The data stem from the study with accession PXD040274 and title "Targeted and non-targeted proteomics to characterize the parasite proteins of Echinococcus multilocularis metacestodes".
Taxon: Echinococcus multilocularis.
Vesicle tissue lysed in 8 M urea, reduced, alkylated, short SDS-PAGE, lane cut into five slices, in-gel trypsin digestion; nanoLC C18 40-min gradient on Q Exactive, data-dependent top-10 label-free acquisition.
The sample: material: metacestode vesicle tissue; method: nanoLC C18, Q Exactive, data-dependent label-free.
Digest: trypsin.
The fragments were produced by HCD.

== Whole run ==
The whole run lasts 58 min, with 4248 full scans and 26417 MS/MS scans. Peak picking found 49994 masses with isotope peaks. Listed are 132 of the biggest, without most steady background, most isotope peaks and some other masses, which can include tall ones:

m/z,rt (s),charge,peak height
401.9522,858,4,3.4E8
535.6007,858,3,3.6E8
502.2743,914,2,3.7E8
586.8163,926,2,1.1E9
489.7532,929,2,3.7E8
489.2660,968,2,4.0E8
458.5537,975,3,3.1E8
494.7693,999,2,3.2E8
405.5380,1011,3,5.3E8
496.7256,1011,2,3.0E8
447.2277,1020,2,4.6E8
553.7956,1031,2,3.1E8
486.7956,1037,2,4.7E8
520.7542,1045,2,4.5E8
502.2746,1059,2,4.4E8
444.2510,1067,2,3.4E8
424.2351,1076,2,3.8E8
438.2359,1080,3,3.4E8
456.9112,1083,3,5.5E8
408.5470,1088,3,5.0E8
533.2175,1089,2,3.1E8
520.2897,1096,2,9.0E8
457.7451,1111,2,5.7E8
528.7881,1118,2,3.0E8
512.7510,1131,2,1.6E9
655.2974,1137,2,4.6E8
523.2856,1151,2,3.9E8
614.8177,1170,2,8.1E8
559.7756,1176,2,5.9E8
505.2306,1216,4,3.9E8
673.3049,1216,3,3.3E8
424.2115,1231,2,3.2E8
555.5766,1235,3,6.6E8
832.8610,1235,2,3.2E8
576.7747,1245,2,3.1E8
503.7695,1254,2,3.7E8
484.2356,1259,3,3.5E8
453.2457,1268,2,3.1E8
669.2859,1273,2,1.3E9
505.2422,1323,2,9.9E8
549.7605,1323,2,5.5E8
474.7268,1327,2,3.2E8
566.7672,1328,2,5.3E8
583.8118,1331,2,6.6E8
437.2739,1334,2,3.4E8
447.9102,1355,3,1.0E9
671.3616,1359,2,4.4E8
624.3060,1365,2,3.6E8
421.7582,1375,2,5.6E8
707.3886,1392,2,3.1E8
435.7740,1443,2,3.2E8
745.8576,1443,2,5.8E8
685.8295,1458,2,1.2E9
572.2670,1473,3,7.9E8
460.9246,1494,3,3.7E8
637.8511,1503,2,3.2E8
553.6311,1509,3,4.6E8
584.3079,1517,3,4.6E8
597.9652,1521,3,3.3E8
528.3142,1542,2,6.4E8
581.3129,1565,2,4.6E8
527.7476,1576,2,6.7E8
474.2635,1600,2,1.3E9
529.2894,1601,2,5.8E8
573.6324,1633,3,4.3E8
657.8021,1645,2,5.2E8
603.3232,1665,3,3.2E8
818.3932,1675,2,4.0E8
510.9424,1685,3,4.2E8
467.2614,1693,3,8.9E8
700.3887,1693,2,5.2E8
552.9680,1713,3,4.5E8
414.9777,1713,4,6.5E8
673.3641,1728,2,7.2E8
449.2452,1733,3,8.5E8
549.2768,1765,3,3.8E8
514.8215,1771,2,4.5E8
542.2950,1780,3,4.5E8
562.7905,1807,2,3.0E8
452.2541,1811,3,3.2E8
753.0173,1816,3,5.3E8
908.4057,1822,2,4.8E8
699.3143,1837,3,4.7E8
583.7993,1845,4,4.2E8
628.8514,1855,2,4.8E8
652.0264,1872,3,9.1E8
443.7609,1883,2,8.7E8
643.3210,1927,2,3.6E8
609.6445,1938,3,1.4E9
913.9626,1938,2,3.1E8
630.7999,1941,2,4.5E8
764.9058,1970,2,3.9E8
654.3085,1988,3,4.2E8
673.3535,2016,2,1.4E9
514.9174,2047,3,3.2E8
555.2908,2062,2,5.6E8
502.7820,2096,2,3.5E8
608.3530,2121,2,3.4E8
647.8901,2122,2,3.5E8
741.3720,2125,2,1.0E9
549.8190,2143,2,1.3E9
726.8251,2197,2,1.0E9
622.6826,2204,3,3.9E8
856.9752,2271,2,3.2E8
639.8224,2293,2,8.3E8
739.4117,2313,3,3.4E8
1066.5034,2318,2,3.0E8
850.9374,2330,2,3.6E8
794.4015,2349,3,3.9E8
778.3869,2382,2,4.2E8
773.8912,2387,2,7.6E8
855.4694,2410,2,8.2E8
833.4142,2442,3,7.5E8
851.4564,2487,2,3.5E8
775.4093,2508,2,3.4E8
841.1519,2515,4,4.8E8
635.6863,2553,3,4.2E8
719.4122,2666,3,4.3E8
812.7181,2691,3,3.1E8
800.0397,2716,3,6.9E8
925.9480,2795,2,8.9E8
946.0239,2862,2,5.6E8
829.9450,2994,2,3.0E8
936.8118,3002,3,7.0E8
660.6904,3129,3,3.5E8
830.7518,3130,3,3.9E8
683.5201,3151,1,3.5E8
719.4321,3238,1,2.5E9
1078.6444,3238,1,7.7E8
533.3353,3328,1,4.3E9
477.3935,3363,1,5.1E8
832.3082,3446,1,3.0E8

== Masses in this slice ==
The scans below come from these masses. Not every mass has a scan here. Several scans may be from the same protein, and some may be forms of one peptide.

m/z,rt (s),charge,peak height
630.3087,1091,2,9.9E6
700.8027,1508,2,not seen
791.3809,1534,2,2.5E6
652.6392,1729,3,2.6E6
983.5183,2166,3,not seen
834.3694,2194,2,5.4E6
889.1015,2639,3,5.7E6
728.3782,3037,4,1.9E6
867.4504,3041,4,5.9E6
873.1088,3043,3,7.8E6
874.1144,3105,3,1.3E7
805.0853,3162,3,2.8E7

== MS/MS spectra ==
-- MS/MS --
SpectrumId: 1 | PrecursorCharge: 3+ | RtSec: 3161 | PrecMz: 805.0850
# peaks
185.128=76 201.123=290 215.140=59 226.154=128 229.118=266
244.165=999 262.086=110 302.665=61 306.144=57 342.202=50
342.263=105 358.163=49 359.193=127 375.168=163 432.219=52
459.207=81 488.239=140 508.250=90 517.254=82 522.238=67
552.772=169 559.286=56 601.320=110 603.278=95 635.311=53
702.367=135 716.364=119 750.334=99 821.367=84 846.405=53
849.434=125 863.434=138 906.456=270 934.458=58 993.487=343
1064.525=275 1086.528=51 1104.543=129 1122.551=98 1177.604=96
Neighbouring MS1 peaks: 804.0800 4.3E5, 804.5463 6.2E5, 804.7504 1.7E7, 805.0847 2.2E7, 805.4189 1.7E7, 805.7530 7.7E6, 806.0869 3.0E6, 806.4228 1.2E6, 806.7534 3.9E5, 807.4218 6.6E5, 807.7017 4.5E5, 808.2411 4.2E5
Labelled peaks: none
Proposed peptide: no reliable match

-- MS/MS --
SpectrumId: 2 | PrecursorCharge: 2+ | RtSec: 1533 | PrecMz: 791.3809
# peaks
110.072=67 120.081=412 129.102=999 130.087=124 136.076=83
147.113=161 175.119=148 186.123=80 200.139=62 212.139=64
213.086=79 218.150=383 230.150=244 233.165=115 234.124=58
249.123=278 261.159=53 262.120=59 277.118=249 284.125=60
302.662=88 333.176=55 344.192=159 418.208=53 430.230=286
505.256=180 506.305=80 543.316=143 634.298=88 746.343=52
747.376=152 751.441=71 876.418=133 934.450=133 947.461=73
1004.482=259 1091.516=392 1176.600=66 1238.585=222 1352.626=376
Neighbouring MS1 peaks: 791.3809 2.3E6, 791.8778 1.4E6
Labelled peaks: 120.081 is immonium F, 129.102 is y1-H2O, 130.087 is y1-NH3, 147.113 is y1, 200.139 is y2-H2O, 218.150 is y2, 249.123 is a2, 277.118 is b2, 284.125 is internal-PDA, 333.176 is y3, 430.230 is y4, 543.316 is y5, 934.450 is y8, 1176.600 is y11
Proposed peptide: FEEGGKFEDLPDAK
Confidence: 0.90
From: Proline--tRNA ligase (EmuJ_000520000, A0A068Y6M9)
Probably mixed in: TKNFSGAEIEGLC(+57.02)R/2 at m/z 791.39, with 175.119 is y1, 230.150 is b2, 344.192 is b3, 505.256 is y4, 634.298 is y5, 947.461 is y8, 1004.482 is y9, 1091.516 is y10, 1238.585 is y11, 1352.626 is y12

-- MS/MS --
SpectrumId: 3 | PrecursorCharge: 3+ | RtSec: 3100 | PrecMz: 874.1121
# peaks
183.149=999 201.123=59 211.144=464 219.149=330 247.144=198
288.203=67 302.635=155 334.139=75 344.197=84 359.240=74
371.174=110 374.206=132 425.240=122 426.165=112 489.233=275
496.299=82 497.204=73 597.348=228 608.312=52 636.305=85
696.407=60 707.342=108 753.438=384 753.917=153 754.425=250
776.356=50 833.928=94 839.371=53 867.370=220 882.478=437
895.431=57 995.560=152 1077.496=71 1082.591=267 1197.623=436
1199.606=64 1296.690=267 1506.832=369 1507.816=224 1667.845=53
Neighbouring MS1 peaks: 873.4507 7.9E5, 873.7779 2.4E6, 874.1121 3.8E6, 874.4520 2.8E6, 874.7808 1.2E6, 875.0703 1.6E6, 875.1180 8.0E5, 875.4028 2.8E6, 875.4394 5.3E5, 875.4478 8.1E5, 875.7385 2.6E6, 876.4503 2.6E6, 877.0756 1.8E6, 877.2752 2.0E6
Labelled peaks: 183.149 is internal-PI-CO, 201.123 is internal-SL, 211.144 is internal-PI, 219.149 is a2, 247.144 is b2, 288.203 is y2, 334.139 is internal-DFA, 344.197 is b3, 359.240 is y3, 371.174 is internal-C(+57.02)PI, 374.206 is internal-PIY, 425.240 is internal-PIVD, 426.165 is internal-YDF, 489.233 is internal-PIYD, 496.299 is y4, 497.204 is internal-YDFA, 597.348 is y5, 636.305 is internal-PIYDF, 707.342 is internal-PIYDFA, 753.438 is y7, 753.917 is y14++, 754.425 is y14++ 13C, 833.928 is y15++, 882.478 is y8, 995.560 is y9, 1082.591 is y10, 1197.623 is y11, 1296.690 is y12, 1506.832 is y14
Proposed peptide: VFPIYDFAC(+57.02)PIVDSLEGVTHALR isolated at M+1
Confidence: 0.99
From: Proline--tRNA ligase (EmuJ_000520000, A0A068Y6M9)

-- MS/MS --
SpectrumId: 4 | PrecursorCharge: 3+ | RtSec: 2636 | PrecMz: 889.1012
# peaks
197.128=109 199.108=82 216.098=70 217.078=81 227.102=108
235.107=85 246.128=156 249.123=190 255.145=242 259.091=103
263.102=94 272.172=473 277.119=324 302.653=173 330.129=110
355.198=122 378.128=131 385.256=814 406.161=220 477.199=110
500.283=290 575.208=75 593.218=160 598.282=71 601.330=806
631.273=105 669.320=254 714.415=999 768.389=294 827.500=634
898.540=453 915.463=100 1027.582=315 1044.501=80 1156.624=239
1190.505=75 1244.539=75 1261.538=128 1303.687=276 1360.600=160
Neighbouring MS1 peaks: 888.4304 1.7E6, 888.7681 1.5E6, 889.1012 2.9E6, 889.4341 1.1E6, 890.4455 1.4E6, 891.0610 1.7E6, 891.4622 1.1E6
Labelled peaks: 199.108 is internal-PE-CO, 216.098 is internal-TN, 227.102 is internal-PE, 235.107 is a2, 249.123 is internal-FE-CO, 255.145 is y2-NH3, 259.091 is internal-EE, 263.102 is b2, 272.172 is y2, 277.119 is internal-FE, 330.129 is internal-EEA, 355.198 is internal-PEK, 378.128 is b3, 385.256 is y3, 406.161 is internal-FEE, 477.199 is internal-FEEA, 500.283 is y4, 575.208 is b5-H2O, 593.218 is b5, 598.282 is internal-PEKEN, 601.330 is y5, 631.273 is b11++, 669.320 is internal-PEKENA, 714.415 is y6, 827.500 is y7, 898.540 is y8, 1027.582 is y9, 1156.624 is y10, 1190.505 is b10, 1261.538 is b11, 1303.687 is y11, 1360.600 is b12
Proposed peptide: FDDTNPEKENAVFEEAILTDLPR isolated at M+2
Confidence: 0.99
From: Proline--tRNA ligase (EmuJ_000520000, A0A068Y6M9)

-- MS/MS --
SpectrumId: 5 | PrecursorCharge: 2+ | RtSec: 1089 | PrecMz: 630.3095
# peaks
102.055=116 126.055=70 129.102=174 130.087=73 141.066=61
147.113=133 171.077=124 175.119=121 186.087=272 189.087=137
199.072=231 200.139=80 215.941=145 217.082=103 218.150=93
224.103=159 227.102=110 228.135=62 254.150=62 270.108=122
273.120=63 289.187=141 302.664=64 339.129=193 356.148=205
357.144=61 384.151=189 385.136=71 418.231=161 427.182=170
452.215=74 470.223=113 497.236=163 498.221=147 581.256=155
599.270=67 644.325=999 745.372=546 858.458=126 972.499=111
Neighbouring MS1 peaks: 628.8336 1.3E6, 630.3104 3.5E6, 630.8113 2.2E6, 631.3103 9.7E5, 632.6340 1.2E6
Labelled peaks: 102.055 is a1, 129.102 is y1-H2O, 130.087 is y1-NH3, 147.113 is y1, 186.087 is internal-AN, 189.087 is a2, 199.072 is b2-H2O, 200.139 is y2-H2O, 217.082 is b2, 218.150 is y2, 227.102 is internal-PE, 228.135 is internal-NL, 270.108 is b3-H2O, 273.120 is internal-SAN, 289.187 is y3, 356.148 is internal-PEE, 384.151 is b4-H2O, 385.136 is b4-NH3, 418.231 is y4, 427.182 is internal-PEEA, 497.236 is b5-H2O, 498.221 is b5-NH3, 599.270 is b6-NH3, 644.325 is y6, 745.372 is y7, 858.458 is y8, 972.499 is y9
Proposed peptide: ESANLTPEEAAK
Confidence: 0.99
From: Proline--tRNA ligase (EmuJ_000520000, A0A068Y6M9)

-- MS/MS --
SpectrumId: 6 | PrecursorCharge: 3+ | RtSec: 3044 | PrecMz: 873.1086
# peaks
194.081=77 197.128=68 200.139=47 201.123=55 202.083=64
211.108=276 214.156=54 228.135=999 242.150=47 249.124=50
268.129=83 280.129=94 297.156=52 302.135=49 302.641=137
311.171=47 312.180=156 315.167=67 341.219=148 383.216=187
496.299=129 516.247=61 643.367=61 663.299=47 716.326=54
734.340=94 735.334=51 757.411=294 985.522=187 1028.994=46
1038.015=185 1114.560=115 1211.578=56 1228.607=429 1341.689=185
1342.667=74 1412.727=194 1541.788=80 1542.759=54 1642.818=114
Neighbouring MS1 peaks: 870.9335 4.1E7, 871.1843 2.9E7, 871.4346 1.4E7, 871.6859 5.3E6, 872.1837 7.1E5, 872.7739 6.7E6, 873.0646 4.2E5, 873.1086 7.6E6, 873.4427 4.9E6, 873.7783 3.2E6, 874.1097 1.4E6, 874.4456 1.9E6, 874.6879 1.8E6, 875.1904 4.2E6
Labelled peaks: 200.139 is a2, 201.123 is internal-LS, 202.083 is internal-SN, 211.108 is b2-NH3, 214.156 is internal-QL-CO, 228.135 is b2, 242.150 is internal-QL, 249.124 is internal-TF, 297.156 is internal-LSN-H2O, 302.135 is internal-TEA, 312.180 is y2, 315.167 is internal-LSN, 341.219 is b3, 383.216 is y3, 496.299 is y4, 643.367 is y5, 663.299 is internal-PSTFTE, 757.411 is y6, 985.522 is y8, 1038.015 is y18++, 1114.560 is y9, 1211.578 is y10-NH3, 1228.607 is y10, 1341.689 is y11, 1412.727 is y12, 1642.818 is y14
Proposed peptide: VQLSNPSTFTEAINELDNFLAHR isolated at M+1
Confidence: 0.98
From: Proline--tRNA ligase (EmuJ_000520000, A0A068Y6M9)

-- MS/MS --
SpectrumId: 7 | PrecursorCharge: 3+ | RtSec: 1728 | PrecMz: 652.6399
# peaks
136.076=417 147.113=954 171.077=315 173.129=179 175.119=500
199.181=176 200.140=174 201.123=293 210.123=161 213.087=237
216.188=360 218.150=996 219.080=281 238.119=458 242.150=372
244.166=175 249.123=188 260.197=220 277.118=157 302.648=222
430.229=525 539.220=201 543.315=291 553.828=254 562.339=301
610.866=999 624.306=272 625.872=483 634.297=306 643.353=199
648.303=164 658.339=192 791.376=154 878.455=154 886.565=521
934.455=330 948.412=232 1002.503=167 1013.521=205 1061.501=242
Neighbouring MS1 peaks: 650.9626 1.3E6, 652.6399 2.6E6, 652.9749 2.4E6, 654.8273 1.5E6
Relative to scan 2, the neutral mass is about 374.15 Da heavier. Recurring here: scan 2's y1, y2, y4, y5 and y8.
Labelled peaks: 147.113 is y1, 200.140 is y2-H2O, 201.123 is y2-NH3, 218.150 is y2, 219.080 is a2, 430.229 is y4, 543.315 is y5, 658.339 is y6, 791.376 is y14++, 934.455 is y8
Proposed peptide: DMKFEEGGKFEDLPDAK
Confidence: 0.90
From: Proline--tRNA ligase (EmuJ_000520000, A0A068Y6M9)

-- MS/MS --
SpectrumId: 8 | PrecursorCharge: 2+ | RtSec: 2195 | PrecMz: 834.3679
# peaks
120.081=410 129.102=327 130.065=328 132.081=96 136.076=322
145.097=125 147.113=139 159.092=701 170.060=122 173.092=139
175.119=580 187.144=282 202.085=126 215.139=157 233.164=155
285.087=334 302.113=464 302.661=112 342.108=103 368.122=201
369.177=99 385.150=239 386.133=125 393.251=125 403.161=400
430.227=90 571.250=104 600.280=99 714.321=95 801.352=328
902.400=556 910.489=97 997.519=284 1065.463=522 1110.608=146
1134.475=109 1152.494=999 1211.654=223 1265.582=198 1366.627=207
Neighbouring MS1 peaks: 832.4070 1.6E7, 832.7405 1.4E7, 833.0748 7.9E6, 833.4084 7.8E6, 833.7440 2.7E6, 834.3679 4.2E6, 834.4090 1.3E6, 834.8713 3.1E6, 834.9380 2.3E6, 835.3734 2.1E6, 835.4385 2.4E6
Labelled peaks: 120.081 is immonium F, 136.076 is immonium Y, 159.092 is immonium W, 175.119 is y1, 187.144 is internal-TL-CO, 215.139 is internal-TL, 302.113 is b2, 385.150 is b3-H2O, 403.161 is b3, 600.280 is y4, 714.321 is y5, 801.352 is y6, 902.400 is y7, 1065.463 is y8, 1134.475 is y9-H2O, 1152.494 is y9, 1265.582 is y10, 1366.627 is y11
Proposed peptide: WDTLSYTSNYFDR
Confidence: 0.99
From: Proline--tRNA ligase (EmuJ_000520000, A0A068Y6M9)
Probably mixed in: TADGLTLSTESSIFVK/2 at m/z 834.94, with 147.113 is y1, 173.092 is b2, 393.251 is y3, 910.489 is y8, 997.519 is y9, 1110.608 is y10, 1211.654 is y11

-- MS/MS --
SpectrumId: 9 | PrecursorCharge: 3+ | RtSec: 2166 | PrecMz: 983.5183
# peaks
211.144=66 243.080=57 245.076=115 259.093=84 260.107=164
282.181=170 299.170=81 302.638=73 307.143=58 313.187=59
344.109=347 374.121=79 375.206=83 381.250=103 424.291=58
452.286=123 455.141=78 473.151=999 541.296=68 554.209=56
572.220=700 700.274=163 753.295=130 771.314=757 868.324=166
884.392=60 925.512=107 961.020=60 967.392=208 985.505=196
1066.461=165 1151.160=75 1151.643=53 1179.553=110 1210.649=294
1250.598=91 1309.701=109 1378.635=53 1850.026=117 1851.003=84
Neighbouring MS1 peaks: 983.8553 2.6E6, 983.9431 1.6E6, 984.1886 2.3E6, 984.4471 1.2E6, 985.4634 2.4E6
Labelled peaks: 243.080 is b2-NH3, 260.107 is b2, 282.181 is internal-APL, 375.206 is y3, 381.250 is internal-PLAV, 424.291 is internal-VVPK, 452.286 is internal-PLAVA, 541.296 is internal-PATTAV, 925.512 is y18++, 961.020 is y19++, 985.505 is y9, 1151.160 is y23++, 1179.553 is b12-NH3, 1210.649 is y11, 1250.598 is b13-NH3, 1309.701 is y12, 1850.026 is y18
Proposed peptide: MQSTEAPLAVAPATTAVVPKPPSVETPMK
Confidence: 0.90
From: Proline--tRNA ligase (EmuJ_000520000, A0A068Y6M9)

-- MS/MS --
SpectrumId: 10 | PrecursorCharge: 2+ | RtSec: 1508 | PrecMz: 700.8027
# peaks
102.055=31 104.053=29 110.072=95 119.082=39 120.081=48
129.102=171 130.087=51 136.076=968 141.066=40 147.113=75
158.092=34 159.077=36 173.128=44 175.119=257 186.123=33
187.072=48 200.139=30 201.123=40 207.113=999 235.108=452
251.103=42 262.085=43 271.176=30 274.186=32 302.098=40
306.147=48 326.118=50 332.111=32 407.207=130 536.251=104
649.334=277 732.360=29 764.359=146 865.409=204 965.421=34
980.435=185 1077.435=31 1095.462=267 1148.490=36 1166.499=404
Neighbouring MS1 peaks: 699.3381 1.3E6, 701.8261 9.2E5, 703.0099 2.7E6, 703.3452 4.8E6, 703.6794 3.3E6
Labelled peaks: 102.055 is immonium E, 104.053 is immonium M, 136.076 is immonium Y, 158.092 is y1-NH3, 159.077 is internal-AD-CO, 175.119 is y1, 187.072 is internal-AD, 207.113 is a2, 235.108 is b2, 302.098 is internal-ADD, 306.147 is b3, 332.111 is internal-DDT, 407.207 is y3, 536.251 is y4, 649.334 is y5, 764.359 is y6, 865.409 is y7, 980.435 is y8, 1077.435 is b10-H2O, 1148.490 is y10-H2O, 1166.499 is y10
Proposed peptide: AYADDTDLETMR
Confidence: 0.99
From: Proline--tRNA ligase (EmuJ_000520000, A0A068Y6M9)

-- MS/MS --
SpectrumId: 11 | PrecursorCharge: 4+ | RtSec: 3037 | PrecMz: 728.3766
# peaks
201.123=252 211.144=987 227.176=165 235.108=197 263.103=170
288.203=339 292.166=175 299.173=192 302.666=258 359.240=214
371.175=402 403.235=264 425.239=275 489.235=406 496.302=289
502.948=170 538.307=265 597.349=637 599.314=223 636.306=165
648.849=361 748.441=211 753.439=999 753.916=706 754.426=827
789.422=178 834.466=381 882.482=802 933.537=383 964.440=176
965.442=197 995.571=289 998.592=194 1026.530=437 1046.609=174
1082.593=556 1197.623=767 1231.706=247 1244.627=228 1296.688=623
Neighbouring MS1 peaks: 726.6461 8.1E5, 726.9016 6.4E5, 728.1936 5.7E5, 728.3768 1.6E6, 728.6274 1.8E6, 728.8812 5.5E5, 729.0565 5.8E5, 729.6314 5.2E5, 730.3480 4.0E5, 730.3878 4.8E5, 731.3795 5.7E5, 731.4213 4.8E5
Labelled peaks: 201.123 is internal-SL, 211.144 is internal-PI, 235.108 is internal-DF-CO, 263.103 is internal-DF, 288.203 is y2, 292.166 is b2, 299.173 is y5++, 359.240 is y3, 371.175 is internal-C(+57.02)PI, 425.239 is internal-PIVD, 489.235 is internal-PIYD, 496.302 is y4, 502.948 is y14+++, 538.307 is b4, 597.349 is y5, 599.314 is y11++, 636.306 is internal-PIYDF, 648.849 is y12++, 748.441 is b6, 753.439 is y7, 753.916 is y14++, 882.482 is y8, 995.571 is y9, 1026.530 is b8, 1082.593 is y10, 1197.623 is y11, 1244.627 is b10, 1296.688 is y12
Proposed peptide: YKVFPIYDFAC(+57.02)PIVDSLEGVTHALR
Confidence: 0.99
From: Proline--tRNA ligase (EmuJ_000520000, A0A068Y6M9)

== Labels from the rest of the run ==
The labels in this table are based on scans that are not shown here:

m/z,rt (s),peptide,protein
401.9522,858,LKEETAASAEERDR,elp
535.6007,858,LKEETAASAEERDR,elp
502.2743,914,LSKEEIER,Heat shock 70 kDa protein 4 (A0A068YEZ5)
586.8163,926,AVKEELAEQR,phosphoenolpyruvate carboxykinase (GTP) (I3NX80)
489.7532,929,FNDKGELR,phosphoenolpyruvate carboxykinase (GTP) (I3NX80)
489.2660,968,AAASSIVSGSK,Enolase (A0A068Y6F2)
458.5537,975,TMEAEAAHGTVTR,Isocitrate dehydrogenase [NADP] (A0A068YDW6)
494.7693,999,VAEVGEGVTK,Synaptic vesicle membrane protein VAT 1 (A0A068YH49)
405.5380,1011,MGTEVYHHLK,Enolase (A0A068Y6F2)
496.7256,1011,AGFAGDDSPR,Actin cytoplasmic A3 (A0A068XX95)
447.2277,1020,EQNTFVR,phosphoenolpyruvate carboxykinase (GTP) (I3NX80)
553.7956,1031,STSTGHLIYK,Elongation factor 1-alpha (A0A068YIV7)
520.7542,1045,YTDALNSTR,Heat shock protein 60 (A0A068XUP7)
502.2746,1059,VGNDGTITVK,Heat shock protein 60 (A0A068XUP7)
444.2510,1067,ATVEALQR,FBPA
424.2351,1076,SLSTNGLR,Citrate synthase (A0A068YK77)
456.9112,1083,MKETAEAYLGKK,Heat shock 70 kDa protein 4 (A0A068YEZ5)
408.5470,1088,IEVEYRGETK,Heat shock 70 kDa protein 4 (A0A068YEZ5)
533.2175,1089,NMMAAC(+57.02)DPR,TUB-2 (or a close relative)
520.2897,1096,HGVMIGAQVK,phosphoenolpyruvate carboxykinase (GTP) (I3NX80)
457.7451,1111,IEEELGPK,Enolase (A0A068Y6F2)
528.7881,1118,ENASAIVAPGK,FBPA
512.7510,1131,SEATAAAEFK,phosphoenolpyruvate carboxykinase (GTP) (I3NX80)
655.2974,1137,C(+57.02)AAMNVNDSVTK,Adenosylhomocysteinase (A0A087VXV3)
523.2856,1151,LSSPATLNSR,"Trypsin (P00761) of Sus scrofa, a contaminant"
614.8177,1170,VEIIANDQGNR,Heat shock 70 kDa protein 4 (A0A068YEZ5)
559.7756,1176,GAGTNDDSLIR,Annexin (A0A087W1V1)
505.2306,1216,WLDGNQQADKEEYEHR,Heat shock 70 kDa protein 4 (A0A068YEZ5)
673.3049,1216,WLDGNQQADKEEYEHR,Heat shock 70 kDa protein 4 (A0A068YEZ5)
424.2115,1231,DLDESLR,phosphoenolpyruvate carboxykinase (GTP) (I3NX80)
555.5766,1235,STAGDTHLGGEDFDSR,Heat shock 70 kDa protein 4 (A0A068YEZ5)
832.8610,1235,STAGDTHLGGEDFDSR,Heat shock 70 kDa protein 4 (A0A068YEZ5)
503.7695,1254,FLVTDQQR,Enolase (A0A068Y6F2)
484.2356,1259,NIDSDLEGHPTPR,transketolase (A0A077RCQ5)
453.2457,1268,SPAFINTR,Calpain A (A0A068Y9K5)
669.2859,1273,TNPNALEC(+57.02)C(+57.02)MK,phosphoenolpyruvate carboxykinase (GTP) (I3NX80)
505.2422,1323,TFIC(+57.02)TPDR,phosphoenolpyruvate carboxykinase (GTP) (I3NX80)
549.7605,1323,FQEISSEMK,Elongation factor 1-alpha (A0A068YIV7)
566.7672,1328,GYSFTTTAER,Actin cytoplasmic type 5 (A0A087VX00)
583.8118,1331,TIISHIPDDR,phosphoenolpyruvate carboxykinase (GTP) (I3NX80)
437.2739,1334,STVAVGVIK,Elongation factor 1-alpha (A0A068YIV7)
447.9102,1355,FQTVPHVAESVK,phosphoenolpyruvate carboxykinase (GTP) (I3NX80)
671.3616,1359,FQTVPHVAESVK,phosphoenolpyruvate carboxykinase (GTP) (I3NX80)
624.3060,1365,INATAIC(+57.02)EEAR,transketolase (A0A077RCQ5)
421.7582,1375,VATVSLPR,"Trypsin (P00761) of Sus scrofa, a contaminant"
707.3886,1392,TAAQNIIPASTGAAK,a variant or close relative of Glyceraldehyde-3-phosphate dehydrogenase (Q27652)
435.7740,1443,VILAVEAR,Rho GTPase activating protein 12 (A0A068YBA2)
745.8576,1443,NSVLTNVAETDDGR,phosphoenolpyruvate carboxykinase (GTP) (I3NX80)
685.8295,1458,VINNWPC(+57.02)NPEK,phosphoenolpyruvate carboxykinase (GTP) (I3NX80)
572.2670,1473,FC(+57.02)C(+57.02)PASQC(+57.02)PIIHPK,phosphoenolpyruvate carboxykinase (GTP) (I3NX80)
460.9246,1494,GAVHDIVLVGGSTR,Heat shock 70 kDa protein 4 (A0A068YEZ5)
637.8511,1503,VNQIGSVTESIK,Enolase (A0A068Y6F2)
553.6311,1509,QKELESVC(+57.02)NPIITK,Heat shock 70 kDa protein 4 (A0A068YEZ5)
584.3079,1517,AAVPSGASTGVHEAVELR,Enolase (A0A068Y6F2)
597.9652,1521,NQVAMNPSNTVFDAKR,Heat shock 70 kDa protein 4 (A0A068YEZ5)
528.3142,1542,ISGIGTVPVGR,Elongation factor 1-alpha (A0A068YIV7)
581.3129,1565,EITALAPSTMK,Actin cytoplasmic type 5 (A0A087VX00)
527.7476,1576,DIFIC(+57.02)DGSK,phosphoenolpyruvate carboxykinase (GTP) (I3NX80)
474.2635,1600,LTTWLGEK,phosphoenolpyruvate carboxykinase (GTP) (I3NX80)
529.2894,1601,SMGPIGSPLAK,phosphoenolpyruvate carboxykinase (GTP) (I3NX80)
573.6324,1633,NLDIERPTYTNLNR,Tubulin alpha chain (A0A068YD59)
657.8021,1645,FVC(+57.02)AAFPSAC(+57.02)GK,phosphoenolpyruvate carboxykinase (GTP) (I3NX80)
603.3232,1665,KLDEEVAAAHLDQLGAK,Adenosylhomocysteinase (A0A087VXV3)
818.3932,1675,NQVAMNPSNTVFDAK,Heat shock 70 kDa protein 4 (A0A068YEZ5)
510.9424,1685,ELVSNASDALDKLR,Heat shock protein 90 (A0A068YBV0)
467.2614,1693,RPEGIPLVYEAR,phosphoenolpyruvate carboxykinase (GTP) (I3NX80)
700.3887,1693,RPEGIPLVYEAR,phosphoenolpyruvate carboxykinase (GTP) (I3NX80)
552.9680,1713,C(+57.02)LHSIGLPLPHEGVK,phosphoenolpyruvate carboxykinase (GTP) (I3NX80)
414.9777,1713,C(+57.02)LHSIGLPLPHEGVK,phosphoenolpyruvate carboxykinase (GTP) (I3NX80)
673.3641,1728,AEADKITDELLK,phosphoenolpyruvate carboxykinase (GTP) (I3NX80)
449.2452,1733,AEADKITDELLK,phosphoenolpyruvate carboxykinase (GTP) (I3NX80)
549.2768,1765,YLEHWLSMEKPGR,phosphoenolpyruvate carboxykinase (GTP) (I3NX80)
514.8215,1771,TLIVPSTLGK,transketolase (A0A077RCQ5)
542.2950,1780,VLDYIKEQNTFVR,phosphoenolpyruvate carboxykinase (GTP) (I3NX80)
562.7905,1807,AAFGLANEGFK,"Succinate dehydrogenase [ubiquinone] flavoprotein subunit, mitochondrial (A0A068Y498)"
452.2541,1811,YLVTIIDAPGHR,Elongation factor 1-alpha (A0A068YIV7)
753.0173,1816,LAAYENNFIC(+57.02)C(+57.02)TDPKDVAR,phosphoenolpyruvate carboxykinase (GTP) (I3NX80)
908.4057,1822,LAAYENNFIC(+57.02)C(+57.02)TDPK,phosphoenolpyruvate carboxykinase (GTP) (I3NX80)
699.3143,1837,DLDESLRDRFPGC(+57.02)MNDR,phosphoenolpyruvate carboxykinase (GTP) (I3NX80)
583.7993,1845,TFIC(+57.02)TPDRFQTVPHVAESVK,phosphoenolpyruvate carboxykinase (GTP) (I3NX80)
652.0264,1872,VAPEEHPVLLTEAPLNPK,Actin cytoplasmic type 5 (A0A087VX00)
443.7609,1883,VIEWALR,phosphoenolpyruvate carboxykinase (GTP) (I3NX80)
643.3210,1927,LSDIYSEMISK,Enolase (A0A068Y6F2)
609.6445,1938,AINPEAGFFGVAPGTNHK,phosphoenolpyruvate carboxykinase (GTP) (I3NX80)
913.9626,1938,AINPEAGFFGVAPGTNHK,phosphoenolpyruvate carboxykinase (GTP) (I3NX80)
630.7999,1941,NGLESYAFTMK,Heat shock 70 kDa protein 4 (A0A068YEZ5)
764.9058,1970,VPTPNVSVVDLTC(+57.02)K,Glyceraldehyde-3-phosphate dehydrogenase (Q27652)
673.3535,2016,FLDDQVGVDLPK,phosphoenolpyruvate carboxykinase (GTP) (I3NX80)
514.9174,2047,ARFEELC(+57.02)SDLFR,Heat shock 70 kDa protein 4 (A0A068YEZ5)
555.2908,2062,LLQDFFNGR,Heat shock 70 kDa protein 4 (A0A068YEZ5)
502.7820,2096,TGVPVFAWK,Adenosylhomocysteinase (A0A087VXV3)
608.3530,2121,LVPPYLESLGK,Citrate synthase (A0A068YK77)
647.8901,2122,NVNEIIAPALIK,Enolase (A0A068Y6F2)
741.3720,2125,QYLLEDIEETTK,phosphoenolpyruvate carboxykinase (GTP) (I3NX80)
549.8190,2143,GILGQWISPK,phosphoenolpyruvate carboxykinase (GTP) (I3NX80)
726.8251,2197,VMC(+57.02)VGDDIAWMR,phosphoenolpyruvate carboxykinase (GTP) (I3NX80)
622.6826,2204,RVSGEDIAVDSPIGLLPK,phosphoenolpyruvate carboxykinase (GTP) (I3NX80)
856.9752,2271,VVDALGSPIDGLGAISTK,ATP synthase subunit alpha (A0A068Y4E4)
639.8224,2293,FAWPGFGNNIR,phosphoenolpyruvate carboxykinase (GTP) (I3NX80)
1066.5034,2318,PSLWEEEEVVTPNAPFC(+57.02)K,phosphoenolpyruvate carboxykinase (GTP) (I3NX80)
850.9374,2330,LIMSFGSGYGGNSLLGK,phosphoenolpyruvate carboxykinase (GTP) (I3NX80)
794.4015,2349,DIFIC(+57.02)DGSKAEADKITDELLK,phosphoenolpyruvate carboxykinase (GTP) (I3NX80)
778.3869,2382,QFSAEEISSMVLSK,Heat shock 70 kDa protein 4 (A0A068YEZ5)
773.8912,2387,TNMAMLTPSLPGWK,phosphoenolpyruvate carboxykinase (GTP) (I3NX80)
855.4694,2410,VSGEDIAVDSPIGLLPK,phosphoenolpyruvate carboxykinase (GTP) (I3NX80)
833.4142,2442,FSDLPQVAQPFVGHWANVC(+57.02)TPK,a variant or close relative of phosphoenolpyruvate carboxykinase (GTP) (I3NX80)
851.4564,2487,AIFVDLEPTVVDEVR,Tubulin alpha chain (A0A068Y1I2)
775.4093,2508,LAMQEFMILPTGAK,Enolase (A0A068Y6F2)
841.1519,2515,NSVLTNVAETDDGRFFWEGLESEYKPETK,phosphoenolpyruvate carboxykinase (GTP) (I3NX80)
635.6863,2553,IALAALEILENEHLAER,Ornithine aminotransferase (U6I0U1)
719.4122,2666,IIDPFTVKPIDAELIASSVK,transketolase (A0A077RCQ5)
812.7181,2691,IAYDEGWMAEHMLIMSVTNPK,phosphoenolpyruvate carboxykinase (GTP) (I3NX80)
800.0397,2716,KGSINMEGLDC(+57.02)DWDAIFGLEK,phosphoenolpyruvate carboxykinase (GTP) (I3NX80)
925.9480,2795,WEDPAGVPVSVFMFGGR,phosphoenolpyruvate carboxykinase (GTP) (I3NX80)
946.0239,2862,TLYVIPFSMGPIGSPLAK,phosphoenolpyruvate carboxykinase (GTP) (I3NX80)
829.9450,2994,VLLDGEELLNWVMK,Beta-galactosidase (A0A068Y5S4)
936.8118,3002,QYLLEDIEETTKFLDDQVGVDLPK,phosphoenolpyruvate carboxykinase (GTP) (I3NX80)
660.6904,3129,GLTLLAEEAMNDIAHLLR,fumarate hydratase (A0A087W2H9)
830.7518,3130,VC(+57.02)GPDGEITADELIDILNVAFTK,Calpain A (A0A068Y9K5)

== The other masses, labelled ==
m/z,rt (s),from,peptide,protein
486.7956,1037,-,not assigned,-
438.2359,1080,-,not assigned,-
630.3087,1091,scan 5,ESANLTPEEAAK,Proline--tRNA ligase (A0A068Y6M9)
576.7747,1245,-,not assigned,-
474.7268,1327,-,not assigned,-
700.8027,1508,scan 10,AYADDTDLETMR,Proline--tRNA ligase (A0A068Y6M9)
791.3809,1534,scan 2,FEEGGKFEDLPDAK,Proline--tRNA ligase (A0A068Y6M9)
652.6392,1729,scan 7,DMKFEEGGKFEDLPDAK,Proline--tRNA ligase (A0A068Y6M9)
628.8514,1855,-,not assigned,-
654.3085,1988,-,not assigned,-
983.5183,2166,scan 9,MQSTEAPLAVAPATTAVVPKPPSVETPMK,Proline--tRNA ligase (A0A068Y6M9)
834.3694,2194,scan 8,WDTLSYTSNYFDR,Proline--tRNA ligase (A0A068Y6M9)
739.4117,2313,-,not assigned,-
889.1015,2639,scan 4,FDDTNPEKENAVFEEAILTDLPR isolated at M+2,Proline--tRNA ligase (A0A068Y6M9)
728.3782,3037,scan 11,YKVFPIYDFAC(+57.02)PIVDSLEGVTHALR,Proline--tRNA ligase (A0A068Y6M9)
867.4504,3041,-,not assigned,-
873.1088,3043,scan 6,VQLSNPSTFTEAINELDNFLAHR isolated at M+1,Proline--tRNA ligase (A0A068Y6M9)
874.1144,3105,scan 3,VFPIYDFAC(+57.02)PIVDSLEGVTHALR isolated at M+1,Proline--tRNA ligase (A0A068Y6M9)
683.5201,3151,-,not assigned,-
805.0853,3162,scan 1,not assigned,-
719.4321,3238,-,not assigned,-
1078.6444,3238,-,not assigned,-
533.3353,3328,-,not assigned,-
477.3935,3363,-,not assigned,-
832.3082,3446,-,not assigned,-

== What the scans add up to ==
- Scans 2, 3, 4, 5, 6, 7, 8, 9, 10 and 11: 10 peptides of Proline--tRNA ligase (EmuJ_000520000, A0A068Y6M9). These scans cover residues 47-69, 166-182, 224-246, 251-263, 277-288, 359-383, 739-750 and 778-806 of its 1325 residues.